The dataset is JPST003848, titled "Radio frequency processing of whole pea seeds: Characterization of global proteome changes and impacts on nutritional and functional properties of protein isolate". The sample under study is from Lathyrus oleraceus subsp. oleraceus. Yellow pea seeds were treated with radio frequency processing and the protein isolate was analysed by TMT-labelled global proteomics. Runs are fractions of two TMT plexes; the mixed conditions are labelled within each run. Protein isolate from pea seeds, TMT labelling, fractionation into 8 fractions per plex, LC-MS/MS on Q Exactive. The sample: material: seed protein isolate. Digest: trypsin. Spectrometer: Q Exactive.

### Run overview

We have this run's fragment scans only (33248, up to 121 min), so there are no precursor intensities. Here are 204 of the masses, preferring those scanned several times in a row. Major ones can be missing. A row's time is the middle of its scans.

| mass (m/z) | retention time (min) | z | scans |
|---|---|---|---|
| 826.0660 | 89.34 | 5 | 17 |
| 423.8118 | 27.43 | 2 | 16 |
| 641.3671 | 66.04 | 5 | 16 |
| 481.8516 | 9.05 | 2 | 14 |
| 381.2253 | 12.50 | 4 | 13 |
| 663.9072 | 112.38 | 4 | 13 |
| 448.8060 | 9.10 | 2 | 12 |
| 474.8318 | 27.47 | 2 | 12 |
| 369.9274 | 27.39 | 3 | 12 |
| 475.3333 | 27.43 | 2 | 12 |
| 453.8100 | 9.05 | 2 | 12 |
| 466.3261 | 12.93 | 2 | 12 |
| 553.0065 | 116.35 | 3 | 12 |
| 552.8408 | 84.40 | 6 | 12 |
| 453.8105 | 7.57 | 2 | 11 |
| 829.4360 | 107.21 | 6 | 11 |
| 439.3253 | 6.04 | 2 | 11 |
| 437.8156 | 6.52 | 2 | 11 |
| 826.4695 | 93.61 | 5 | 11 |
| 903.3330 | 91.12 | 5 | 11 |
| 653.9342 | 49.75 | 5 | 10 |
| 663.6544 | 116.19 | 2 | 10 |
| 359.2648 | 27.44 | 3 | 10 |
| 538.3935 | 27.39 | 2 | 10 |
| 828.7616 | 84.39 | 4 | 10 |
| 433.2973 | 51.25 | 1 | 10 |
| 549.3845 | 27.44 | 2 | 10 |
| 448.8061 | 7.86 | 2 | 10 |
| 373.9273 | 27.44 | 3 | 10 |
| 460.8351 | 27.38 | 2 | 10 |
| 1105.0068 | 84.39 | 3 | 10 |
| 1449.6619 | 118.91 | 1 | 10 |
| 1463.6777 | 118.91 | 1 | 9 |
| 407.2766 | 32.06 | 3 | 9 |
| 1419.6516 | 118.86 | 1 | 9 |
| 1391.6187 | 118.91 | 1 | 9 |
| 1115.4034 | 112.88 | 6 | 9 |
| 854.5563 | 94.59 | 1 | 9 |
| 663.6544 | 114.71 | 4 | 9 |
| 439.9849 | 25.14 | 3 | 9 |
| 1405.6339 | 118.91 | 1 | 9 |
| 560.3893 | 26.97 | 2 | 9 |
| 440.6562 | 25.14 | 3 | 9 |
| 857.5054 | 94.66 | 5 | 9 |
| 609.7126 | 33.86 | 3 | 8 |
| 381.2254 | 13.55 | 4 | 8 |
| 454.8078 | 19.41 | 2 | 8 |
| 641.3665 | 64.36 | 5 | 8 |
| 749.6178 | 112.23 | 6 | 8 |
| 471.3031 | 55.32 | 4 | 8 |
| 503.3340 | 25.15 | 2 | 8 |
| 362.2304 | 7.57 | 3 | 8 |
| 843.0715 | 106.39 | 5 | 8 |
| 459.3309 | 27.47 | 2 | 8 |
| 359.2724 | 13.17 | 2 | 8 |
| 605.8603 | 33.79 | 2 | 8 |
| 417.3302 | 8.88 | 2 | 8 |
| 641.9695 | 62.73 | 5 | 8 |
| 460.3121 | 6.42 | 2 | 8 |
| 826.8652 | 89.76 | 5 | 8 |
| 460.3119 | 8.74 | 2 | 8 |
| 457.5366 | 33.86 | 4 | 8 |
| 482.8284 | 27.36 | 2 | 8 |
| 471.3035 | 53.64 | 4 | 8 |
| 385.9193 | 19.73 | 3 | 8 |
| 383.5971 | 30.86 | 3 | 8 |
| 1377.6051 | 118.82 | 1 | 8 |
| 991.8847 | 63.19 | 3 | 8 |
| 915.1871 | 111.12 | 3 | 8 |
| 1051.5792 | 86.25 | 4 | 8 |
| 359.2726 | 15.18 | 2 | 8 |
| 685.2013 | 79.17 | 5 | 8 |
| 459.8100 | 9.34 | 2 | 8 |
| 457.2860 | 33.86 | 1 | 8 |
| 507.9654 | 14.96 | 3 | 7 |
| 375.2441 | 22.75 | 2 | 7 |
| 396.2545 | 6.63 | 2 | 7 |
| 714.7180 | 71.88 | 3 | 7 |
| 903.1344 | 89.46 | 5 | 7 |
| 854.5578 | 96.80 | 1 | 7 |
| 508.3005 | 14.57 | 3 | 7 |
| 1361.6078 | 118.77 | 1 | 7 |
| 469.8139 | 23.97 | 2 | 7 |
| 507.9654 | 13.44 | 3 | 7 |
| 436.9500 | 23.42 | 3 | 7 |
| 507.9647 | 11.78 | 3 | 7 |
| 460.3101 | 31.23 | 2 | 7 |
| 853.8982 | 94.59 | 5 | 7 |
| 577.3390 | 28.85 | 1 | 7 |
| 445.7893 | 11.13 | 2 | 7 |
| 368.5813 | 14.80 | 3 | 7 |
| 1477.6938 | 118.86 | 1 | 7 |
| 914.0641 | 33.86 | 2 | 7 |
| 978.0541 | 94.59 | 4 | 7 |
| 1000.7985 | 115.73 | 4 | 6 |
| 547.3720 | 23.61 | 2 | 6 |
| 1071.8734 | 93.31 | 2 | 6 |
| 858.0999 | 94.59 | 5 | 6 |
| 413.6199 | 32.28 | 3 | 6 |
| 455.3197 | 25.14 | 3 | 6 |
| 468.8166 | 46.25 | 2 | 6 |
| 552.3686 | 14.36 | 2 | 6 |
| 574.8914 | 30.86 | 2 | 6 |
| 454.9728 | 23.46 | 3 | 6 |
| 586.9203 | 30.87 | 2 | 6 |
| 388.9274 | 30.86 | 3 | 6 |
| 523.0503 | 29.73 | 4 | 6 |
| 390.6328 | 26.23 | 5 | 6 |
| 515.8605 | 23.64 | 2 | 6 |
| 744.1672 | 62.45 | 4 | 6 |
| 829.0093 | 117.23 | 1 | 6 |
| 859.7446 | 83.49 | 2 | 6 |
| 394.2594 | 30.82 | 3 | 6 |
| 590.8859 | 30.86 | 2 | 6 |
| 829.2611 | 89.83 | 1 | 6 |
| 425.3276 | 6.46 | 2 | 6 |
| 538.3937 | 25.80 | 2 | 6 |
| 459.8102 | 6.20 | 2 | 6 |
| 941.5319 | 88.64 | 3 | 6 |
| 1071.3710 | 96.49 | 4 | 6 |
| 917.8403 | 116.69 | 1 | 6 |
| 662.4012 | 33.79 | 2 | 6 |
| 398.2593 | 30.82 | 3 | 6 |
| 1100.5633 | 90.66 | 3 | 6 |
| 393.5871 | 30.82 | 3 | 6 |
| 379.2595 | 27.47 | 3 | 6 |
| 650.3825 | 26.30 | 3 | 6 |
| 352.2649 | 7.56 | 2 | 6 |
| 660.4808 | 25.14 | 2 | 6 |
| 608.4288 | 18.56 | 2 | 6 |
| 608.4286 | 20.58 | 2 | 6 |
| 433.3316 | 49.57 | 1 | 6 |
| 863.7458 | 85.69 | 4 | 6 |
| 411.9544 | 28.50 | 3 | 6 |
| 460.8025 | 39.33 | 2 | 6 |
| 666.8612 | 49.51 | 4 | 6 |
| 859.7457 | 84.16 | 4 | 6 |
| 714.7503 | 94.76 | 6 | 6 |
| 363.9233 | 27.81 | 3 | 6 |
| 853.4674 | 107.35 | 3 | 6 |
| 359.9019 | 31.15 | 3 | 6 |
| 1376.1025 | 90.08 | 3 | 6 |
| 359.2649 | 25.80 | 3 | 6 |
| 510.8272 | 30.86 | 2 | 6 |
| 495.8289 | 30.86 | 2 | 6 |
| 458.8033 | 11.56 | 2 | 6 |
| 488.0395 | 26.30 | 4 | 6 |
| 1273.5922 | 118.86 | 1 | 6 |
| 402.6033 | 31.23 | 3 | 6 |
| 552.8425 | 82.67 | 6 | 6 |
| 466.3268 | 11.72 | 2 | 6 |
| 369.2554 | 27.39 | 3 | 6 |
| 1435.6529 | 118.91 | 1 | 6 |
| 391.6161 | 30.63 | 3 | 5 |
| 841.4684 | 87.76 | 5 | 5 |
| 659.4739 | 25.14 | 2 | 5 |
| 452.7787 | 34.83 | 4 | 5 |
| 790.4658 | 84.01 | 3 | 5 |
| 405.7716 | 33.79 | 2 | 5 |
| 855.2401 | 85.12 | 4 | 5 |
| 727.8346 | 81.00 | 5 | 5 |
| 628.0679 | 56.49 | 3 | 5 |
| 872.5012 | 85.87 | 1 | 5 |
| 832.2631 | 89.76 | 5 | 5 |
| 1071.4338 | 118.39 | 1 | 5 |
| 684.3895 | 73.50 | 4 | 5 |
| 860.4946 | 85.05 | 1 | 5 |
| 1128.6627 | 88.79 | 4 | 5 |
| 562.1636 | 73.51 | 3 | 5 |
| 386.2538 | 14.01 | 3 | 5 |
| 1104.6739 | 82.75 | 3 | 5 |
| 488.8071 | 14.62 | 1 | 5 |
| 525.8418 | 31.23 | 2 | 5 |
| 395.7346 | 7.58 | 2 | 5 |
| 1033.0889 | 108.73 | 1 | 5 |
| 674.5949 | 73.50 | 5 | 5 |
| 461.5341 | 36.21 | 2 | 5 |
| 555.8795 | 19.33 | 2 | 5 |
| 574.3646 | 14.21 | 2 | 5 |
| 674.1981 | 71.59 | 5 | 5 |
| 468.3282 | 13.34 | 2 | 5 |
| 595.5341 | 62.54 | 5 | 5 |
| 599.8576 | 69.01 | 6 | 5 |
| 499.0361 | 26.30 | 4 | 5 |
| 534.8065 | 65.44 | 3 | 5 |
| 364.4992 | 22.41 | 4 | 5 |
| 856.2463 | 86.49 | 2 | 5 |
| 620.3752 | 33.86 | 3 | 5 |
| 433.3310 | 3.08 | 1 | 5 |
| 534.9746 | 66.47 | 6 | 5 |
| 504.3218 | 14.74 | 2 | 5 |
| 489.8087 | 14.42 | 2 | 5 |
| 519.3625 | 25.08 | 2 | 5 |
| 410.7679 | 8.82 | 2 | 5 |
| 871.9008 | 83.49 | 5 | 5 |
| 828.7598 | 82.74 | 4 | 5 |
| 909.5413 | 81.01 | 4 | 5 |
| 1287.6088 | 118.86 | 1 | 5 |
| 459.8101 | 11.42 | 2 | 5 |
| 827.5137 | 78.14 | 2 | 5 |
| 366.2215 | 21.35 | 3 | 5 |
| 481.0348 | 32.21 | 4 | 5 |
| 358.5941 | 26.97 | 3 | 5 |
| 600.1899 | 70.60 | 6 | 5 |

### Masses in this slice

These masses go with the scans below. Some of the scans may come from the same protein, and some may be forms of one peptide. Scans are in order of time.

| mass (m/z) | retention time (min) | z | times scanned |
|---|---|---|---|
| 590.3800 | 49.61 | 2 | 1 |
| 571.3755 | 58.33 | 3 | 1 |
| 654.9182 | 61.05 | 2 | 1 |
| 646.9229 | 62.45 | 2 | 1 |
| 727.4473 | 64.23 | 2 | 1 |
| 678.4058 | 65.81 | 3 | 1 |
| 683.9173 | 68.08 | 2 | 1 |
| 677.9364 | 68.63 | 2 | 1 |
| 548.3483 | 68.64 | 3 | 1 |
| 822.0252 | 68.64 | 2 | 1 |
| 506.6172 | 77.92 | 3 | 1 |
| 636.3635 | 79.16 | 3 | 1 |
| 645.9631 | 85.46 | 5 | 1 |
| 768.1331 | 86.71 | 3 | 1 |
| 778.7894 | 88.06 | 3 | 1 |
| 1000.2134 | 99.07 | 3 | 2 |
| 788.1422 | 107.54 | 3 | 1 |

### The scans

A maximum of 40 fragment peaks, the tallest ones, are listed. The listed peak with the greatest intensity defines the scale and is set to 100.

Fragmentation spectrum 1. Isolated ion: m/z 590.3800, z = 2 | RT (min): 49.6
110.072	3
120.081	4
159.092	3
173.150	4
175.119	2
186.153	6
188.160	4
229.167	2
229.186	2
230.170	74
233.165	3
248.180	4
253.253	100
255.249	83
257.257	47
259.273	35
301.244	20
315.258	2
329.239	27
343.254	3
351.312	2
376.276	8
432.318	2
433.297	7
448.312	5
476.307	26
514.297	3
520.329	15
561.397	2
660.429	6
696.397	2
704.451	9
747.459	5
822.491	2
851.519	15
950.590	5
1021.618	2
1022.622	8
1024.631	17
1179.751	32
Candidate: [TMT6plex]-VFLASGK[TMT6plex]
Reliability: 0.98
Source protein: 3-isopropylmalate dehydratase large subunit (KIW84_063459, A0A9D4W7R0)
Interpreted peaks: {"230.170": "cleaved tag", "1179.751": "p", "329.239": "b1", "476.307": "b2", "301.244": "a1", "520.329": "y3", "851.519": "y6", "704.451": "y5", "376.276": "y1", "433.297": "y2", "660.429": "b4", "448.312": "a2", "747.459": "b5", "120.081": "F immonium", "561.397": "a3"}

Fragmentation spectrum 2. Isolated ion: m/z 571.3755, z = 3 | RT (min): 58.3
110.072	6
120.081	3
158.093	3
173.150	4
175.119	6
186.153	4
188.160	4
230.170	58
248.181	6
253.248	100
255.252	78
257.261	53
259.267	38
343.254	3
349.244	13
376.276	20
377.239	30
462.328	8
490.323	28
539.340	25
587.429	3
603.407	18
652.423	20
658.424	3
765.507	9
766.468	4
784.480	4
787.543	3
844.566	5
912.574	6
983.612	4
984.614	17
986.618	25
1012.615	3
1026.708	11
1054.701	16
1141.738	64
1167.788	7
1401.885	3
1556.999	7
Candidate: [TMT6plex]-K[TMT6plex]LSGPILILGSR
Reliability: 0.90
Source protein: AAA+ ATPase domain-containing protein (KIW84_070795, A0A9D4VH48)
Interpreted peaks: {"230.170": "cleaved tag", "1054.701": "b6", "1026.708": "a6", "1167.788": "b7", "175.119": "y1", "844.566": "b4", "787.543": "b3", "587.429": "b1", "1012.615": "y10", "158.093": "y1-NH3", "658.424": "y6"}

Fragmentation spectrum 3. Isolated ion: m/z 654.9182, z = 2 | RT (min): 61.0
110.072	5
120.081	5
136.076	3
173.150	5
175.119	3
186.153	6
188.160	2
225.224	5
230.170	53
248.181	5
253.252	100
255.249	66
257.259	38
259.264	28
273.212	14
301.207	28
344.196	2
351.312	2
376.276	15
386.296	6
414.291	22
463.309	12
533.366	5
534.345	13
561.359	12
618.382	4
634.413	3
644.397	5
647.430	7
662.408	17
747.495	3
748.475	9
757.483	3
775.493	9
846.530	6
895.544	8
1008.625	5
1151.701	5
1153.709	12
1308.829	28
Candidate: [TMT6plex]-ALFTLASK[TMT6plex]
Reliability: 0.99
Source protein: AAA+ ATPase domain-containing protein (KIW84_070795, A0A9D4VH48)
Interpreted peaks: {"230.170": "cleaved tag", "301.207": "b1", "1308.829": "p", "414.291": "b2", "662.408": "b4", "376.276": "y1", "273.212": "a1", "534.345": "y3", "561.359": "b3", "463.309": "y2", "748.475": "y5", "775.493": "b5", "895.544": "y6", "647.430": "y4", "386.296": "a2", "846.530": "b6", "644.397": "b4-H2O", "1008.625": "y7", "120.081": "F immonium", "533.366": "a3", "757.483": "b5-H2O", "747.495": "a5", "634.413": "a4"}

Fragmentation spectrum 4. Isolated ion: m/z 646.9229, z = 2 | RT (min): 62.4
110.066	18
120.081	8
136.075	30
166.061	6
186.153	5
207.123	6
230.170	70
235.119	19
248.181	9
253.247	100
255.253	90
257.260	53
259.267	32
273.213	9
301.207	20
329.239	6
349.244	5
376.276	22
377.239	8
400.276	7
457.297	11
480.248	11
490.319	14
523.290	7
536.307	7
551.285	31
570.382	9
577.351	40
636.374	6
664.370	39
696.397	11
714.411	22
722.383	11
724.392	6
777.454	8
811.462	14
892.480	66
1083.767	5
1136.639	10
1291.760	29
Candidate: [TMT6plex]-ALFTLAAK[TMT6plex]
Reliability: 0.90
Source protein: a variant or close relative of AAA+ ATPase domain-containing protein (KIW84_070795, A0A9D4VH48)
Interpreted peaks: {"230.170": "cleaved tag", "376.276": "y1", "301.207": "b1", "273.213": "a1", "120.081": "F immonium"}

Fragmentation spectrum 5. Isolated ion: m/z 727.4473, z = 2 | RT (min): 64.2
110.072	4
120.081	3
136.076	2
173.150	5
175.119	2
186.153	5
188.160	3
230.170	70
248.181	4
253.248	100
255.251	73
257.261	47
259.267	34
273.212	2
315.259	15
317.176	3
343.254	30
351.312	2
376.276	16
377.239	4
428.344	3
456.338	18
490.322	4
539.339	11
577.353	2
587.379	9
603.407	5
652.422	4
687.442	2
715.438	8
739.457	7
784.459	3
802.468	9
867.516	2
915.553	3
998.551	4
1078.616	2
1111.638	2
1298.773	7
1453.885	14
Candidate: [TMT6plex]-LLMQSLYK[TMT6plex]
Reliability: 0.99
Source protein: AAA+ ATPase domain-containing protein (KIW84_070795, A0A9D4VH48)
Interpreted peaks: {"230.170": "cleaved tag", "343.254": "b1", "456.338": "b2", "376.276": "y1", "315.259": "a1", "1453.885": "p", "539.339": "y2", "802.468": "b5", "587.379": "b3", "715.438": "b4", "739.457": "y4", "652.422": "y3", "998.551": "y6", "915.553": "b6", "428.344": "a2", "784.459": "b5-H2O", "136.076": "Y immonium", "867.516": "y5", "1111.638": "y7", "1078.616": "b7", "687.442": "a4"}

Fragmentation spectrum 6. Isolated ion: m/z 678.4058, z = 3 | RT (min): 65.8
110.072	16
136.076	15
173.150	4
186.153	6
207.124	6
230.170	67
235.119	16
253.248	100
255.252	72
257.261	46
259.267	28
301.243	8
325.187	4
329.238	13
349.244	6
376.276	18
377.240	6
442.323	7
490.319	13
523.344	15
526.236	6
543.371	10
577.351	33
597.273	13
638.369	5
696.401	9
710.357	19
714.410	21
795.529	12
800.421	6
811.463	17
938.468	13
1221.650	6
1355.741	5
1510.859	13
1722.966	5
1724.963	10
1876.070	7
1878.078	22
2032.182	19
Candidate: [TMT6plex]-VITLRPLNMQDFK[TMT6plex]
Reliability: 0.90
Source protein: AAA+ ATPase domain-containing protein (KIW84_070795, A0A9D4VH48)
Interpreted peaks: {"230.170": "cleaved tag", "376.276": "y1", "523.344": "y2", "329.238": "b1", "1510.859": "b11", "795.529": "b5-NH3", "543.371": "b3", "301.243": "a1", "442.323": "b2", "1221.650": "y8", "638.369": "y3"}

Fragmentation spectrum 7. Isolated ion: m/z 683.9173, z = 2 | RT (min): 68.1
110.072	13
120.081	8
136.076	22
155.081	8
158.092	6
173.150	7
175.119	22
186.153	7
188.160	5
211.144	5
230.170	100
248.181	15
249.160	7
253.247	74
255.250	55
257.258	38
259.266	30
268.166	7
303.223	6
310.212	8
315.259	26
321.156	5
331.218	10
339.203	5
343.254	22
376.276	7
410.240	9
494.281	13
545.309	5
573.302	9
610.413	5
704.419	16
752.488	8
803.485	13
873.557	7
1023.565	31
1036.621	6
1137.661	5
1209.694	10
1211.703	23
Candidate: [TMT6plex]-TYPIVLYLR
Reliability: 0.99
Source protein: AAA+ ATPase domain-containing protein (KIW84_070795, A0A9D4VH48)
Interpreted peaks: {"230.170": "cleaved tag", "175.119": "y1", "136.076": "Y immonium", "704.419": "b4", "803.485": "b5", "494.281": "b2", "331.218": "b1", "873.557": "y7", "158.092": "y1-NH3", "1036.621": "y8", "303.223": "a1"}

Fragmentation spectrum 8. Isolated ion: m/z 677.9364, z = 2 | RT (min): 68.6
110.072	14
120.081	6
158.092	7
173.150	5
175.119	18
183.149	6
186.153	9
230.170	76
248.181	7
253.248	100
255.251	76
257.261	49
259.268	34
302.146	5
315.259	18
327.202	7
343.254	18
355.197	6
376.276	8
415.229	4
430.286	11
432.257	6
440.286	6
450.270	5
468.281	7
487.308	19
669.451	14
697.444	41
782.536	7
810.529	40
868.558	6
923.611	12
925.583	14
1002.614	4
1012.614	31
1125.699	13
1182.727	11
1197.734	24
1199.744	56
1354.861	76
Relative to scan 2, this peptide measures about 357.25 Da lighter. The peaks in common include that scan's y1 and y10. Moved by the same mass: scan 2's b3 to 430.286 (b2 here), b4 to 487.308 (b3 here), b6 to 697.444 (b5 here), b7 to 810.529 (b6 here).
Candidate: [TMT6plex]-LSGPILILGSR
Reliability: 0.99
Source protein: AAA+ ATPase domain-containing protein (KIW84_070795, A0A9D4VH48)
Interpreted peaks: {"230.170": "cleaved tag", "1354.861": "p", "697.444": "b5", "810.529": "b6", "1012.614": "y10", "487.308": "b3", "343.254": "b1", "315.259": "a1", "175.119": "y1", "669.451": "a5", "925.583": "y9", "923.611": "b7", "430.286": "b2", "782.536": "a6", "158.092": "y1-NH3", "355.197": "int(SGPI)", "432.257": "y4", "868.558": "y8", "302.146": "y3-NH3", "415.229": "y4-NH3"}

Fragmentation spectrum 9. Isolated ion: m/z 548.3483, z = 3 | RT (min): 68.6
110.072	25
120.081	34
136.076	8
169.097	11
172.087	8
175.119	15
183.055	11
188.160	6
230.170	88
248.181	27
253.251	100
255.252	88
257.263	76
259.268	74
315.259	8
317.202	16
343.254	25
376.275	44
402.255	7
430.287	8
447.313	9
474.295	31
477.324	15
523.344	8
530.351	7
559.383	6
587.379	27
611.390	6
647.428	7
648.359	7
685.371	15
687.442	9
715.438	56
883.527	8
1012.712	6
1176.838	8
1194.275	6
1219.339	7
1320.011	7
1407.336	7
Candidate: [TMT6plex]-LMLQPALVATK[TMT6plex]
Reliability: 0.99
Source protein: RRM domain-containing protein (KIW84_010022, A0A9D5BDS9)
Interpreted peaks: {"230.170": "cleaved tag", "715.438": "b4", "376.275": "y1", "474.295": "b2", "587.379": "b3", "343.254": "b1", "477.324": "y2", "687.442": "a4", "315.259": "a1", "883.527": "b6", "647.428": "y4", "530.351": "y3-H2O", "559.383": "a3"}

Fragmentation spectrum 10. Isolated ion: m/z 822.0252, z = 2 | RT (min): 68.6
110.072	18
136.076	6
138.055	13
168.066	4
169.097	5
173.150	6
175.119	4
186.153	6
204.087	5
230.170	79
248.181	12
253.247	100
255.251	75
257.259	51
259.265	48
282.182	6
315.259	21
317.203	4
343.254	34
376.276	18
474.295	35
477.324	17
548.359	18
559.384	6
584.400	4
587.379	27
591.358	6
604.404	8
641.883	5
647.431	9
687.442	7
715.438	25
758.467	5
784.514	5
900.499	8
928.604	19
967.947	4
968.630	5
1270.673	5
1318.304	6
Same neutral mass as scan 9, at another charge and at about the same time. Recurring here: that scan's b1, b2, b3, b4, y1, y2 and y4.
Candidate: [TMT6plex]-LMLQPALVATK[TMT6plex]
Reliability: 0.99
Source protein: RRM domain-containing protein (KIW84_010022, A0A9D5BDS9)
Interpreted peaks: {"230.170": "cleaved tag", "474.295": "b2", "343.254": "b1", "587.379": "b3", "715.438": "b4", "315.259": "a1", "928.604": "y7", "376.276": "y1", "548.359": "y3", "477.324": "y2", "647.431": "y4", "687.442": "a4", "559.384": "a3", "282.182": "int(PAL)"}

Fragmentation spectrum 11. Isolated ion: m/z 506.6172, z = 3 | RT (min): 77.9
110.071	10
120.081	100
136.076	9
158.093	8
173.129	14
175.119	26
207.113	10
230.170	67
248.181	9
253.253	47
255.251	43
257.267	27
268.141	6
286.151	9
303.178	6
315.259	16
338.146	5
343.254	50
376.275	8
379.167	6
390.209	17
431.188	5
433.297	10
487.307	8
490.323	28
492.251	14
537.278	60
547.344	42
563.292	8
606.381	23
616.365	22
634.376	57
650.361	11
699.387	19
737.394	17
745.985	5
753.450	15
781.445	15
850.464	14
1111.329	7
Candidate: [TMT6plex]-LFGSFSIFSQR
Reliability: 0.99
Source protein: AAA+ ATPase domain-containing protein (KIW84_070795, A0A9D4VH48)
Interpreted peaks: {"120.081": "F immonium", "230.170": "cleaved tag", "537.278": "y4", "634.376": "b4", "343.254": "b1", "547.344": "b3", "490.323": "b2", "175.119": "y1", "606.381": "a4", "616.365": "b4-H2O", "737.394": "y6", "390.209": "y3", "315.259": "a1", "753.450": "a5", "781.445": "b5", "850.464": "b6-H2O", "650.361": "y5", "286.151": "y2-NH3", "158.093": "y1-NH3", "303.178": "y2"}

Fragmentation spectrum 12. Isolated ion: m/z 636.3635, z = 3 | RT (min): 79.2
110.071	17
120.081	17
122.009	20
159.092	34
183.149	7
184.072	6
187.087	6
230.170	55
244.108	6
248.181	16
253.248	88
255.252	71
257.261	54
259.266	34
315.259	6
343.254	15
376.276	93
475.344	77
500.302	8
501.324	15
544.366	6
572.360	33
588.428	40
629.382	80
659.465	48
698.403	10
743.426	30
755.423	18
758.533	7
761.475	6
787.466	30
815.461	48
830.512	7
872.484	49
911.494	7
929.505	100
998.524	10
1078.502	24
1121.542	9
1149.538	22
Candidate: [+229.1629]-LTGAGWGGC[+45.9877]AVALVK[+229.1629]
Reliability: 0.90
Source protein: Galactokinase (KIW84_040829, A0A9D5AQB7)
Interpreted peaks: {"929.505": "b8", "376.276": "y1", "629.382": "b5", "475.344": "y2", "230.170": "cleaved tag", "872.484": "b7", "815.461": "b6", "659.465": "y4", "588.428": "y3", "159.092": "W immonium", "572.360": "b4", "787.466": "a6", "1078.502": "b9", "1149.538": "b10", "501.324": "b3", "343.254": "b1", "1121.542": "a10", "758.533": "y5", "911.494": "b8-H2O", "315.259": "a1", "244.108": "int(GW)", "544.366": "a4"}

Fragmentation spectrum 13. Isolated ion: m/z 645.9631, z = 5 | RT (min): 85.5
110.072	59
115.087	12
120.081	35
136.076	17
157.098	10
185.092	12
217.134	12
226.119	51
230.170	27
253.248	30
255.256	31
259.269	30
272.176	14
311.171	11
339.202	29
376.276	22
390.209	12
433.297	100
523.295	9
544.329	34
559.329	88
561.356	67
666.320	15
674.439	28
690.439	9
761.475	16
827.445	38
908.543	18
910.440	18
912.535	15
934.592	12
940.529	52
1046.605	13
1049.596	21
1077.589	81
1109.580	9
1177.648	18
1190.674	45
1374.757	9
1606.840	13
Candidate: no confident match
Some peaks fit a peptide that may have been co-isolated: [TMT6plex]-LYIAAFHMPPSSGSAPVNLEPFFESAGR, charge 5, m/z 645.13; its peaks: y4 390.209, y6 666.320, b4 690.439, b5 761.475, b6 908.543, y8 910.440

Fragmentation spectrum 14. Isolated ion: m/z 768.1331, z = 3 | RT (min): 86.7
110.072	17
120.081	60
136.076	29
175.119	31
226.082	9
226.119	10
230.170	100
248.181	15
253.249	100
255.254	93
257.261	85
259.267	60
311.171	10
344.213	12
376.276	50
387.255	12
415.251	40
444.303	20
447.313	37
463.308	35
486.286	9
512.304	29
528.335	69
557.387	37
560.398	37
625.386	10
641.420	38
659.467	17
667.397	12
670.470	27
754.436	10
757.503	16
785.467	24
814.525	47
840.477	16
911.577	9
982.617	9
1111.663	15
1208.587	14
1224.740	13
Candidate: [TMT6plex]-TILLSGPAELYQQVLAK[TMT6plex]
Reliability: 0.99
Source protein: a variant or close relative of AAA+ ATPase domain-containing protein (KIW84_070795, A0A9D4VH48)
Interpreted peaks: {"230.170": "cleaved tag", "376.276": "y1", "814.525": "b6", "557.387": "b3", "560.398": "y3", "447.313": "y2", "136.076": "Y immonium", "670.470": "b4", "444.303": "b2", "659.467": "y4", "757.503": "b5", "1111.663": "b9", "1224.740": "b10", "226.119": "int(GPA)", "911.577": "b7", "982.617": "b8"}

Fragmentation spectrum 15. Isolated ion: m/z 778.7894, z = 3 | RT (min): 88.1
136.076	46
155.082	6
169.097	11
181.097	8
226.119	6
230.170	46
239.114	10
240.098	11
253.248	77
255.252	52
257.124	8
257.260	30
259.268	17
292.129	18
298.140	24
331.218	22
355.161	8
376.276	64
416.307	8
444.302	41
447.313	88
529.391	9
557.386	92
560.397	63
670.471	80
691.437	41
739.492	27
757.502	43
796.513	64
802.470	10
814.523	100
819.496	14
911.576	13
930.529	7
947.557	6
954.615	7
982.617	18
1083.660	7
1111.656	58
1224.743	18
Candidate: [TMT6plex]-TILLSGPAELYQQMLAK[TMT6plex]
Reliability: 0.99
Source protein: AAA+ ATPase domain-containing protein (KIW84_070795, A0A9D4VH48)
Interpreted peaks: {"814.523": "b6", "557.386": "b3", "447.313": "y2", "670.471": "b4", "376.276": "y1", "796.513": "b6-H2O", "560.397": "y3", "1111.656": "b9", "136.076": "Y immonium", "230.170": "cleaved tag", "757.502": "b5", "444.302": "b2", "691.437": "y4", "739.492": "b5-H2O", "298.140": "int(PAE)", "331.218": "b1", "982.617": "b8", "1224.743": "b10", "292.129": "int(YQ)", "819.496": "y5", "911.576": "b7", "169.097": "int(PA)", "802.470": "y5-NH3", "529.391": "a3", "416.307": "a2", "355.161": "int(GPAE)", "257.124": "int(QQ)", "1083.660": "a9", "954.615": "a8", "930.529": "y6-NH3", "226.119": "int(GPA)", "947.557": "y6", "155.082": "int(GP)"}

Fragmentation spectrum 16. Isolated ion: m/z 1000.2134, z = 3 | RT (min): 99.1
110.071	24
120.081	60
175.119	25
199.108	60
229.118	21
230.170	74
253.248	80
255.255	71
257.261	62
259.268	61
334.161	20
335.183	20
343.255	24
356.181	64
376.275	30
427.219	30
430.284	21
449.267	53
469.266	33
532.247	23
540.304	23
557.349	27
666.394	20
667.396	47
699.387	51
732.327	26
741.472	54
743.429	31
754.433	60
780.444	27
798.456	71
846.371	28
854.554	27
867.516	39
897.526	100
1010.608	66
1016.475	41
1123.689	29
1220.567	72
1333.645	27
Candidate: unassigned

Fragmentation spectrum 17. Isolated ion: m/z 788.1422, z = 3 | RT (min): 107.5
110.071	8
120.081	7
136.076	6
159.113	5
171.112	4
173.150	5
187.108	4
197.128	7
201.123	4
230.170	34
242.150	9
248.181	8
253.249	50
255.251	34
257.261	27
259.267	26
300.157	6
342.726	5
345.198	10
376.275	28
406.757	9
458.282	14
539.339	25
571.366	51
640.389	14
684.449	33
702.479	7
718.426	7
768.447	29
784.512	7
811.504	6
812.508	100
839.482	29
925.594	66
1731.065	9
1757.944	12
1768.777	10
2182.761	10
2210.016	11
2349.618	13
Candidate: [TMT6plex]-DLILQIIGEISVAGATYK[TMT6plex]
Reliability: 0.99
Source protein: 3-isopropylmalate dehydratase large subunit (KIW84_063459, A0A9D4W7R0)
Interpreted peaks: {"812.508": "b5", "925.594": "b6", "571.366": "b3", "230.170": "cleaved tag", "684.449": "b4", "768.447": "y5", "839.482": "y6", "376.275": "y1", "539.339": "y2", "640.389": "y3", "458.282": "b2", "345.198": "b1", "242.150": "int(LQ)", "784.512": "a5", "300.157": "int(IGE)", "136.076": "Y immonium", "159.113": "int(SV-CO)", "201.123": "int(IS)", "187.108": "int(SV)", "171.112": "int(IG)"}

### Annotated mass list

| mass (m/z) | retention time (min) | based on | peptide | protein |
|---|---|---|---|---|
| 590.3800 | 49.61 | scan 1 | [TMT6plex]-VFLASGK[TMT6plex] | 3-isopropylmalate dehydratase large subunit (A0A9D4W7R0) |
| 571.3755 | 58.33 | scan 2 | [TMT6plex]-K[TMT6plex]LSGPILILGSR | AAA+ ATPase domain-containing protein (A0A9D4VH48) |
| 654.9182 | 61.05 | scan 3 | [TMT6plex]-ALFTLASK[TMT6plex] | AAA+ ATPase domain-containing protein (A0A9D4VH48) |
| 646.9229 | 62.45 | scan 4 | [TMT6plex]-ALFTLAAK[TMT6plex] | a variant or close relative of AAA+ ATPase domain-containing protein (A0A9D4VH48) |
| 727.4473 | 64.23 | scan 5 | [TMT6plex]-LLMQSLYK[TMT6plex] | AAA+ ATPase domain-containing protein (A0A9D4VH48) |
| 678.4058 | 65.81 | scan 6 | [TMT6plex]-VITLRPLNMQDFK[TMT6plex] | AAA+ ATPase domain-containing protein (A0A9D4VH48) |
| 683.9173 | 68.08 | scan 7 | [TMT6plex]-TYPIVLYLR | AAA+ ATPase domain-containing protein (A0A9D4VH48) |
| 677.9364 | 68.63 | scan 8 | [TMT6plex]-LSGPILILGSR | AAA+ ATPase domain-containing protein (A0A9D4VH48) |
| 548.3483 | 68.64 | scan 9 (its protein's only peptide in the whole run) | [TMT6plex]-LMLQPALVATK[TMT6plex] | RRM domain-containing protein (A0A9D5BDS9) (rests on one peptide) |
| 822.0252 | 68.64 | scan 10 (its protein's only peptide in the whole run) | [TMT6plex]-LMLQPALVATK[TMT6plex] | RRM domain-containing protein (A0A9D5BDS9) (rests on one peptide) |
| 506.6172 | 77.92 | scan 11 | [TMT6plex]-LFGSFSIFSQR | AAA+ ATPase domain-containing protein (A0A9D4VH48) |
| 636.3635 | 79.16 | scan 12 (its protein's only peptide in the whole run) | [+229.1629]-LTGAGWGGC[+45.9877]AVALVK[+229.1629] | Galactokinase (A0A9D5AQB7) (rests on one peptide) |
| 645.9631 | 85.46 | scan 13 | unknown | - |
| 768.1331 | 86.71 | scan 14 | [TMT6plex]-TILLSGPAELYQQVLAK[TMT6plex] | a variant or close relative of AAA+ ATPase domain-containing protein (A0A9D4VH48) |
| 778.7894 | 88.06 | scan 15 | [TMT6plex]-TILLSGPAELYQQMLAK[TMT6plex] | AAA+ ATPase domain-containing protein (A0A9D4VH48) |
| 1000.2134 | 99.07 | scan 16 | unknown | - |
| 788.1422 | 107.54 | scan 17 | [TMT6plex]-DLILQIIGEISVAGATYK[TMT6plex] | 3-isopropylmalate dehydratase large subunit (A0A9D4W7R0) |

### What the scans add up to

- Scans 1 and 17: 2 peptides of 3-isopropylmalate dehydratase large subunit (KIW84_063459, A0A9D4W7R0). These scans cover residues 253-270 and 390-396 of its 509 residues.
- Scans 2, 3, 4, 5, 6, 7, 8, 11, 14 and 15: 10 peptides of AAA+ ATPase domain-containing protein (KIW84_070795, A0A9D4VH48) or of its close relatives.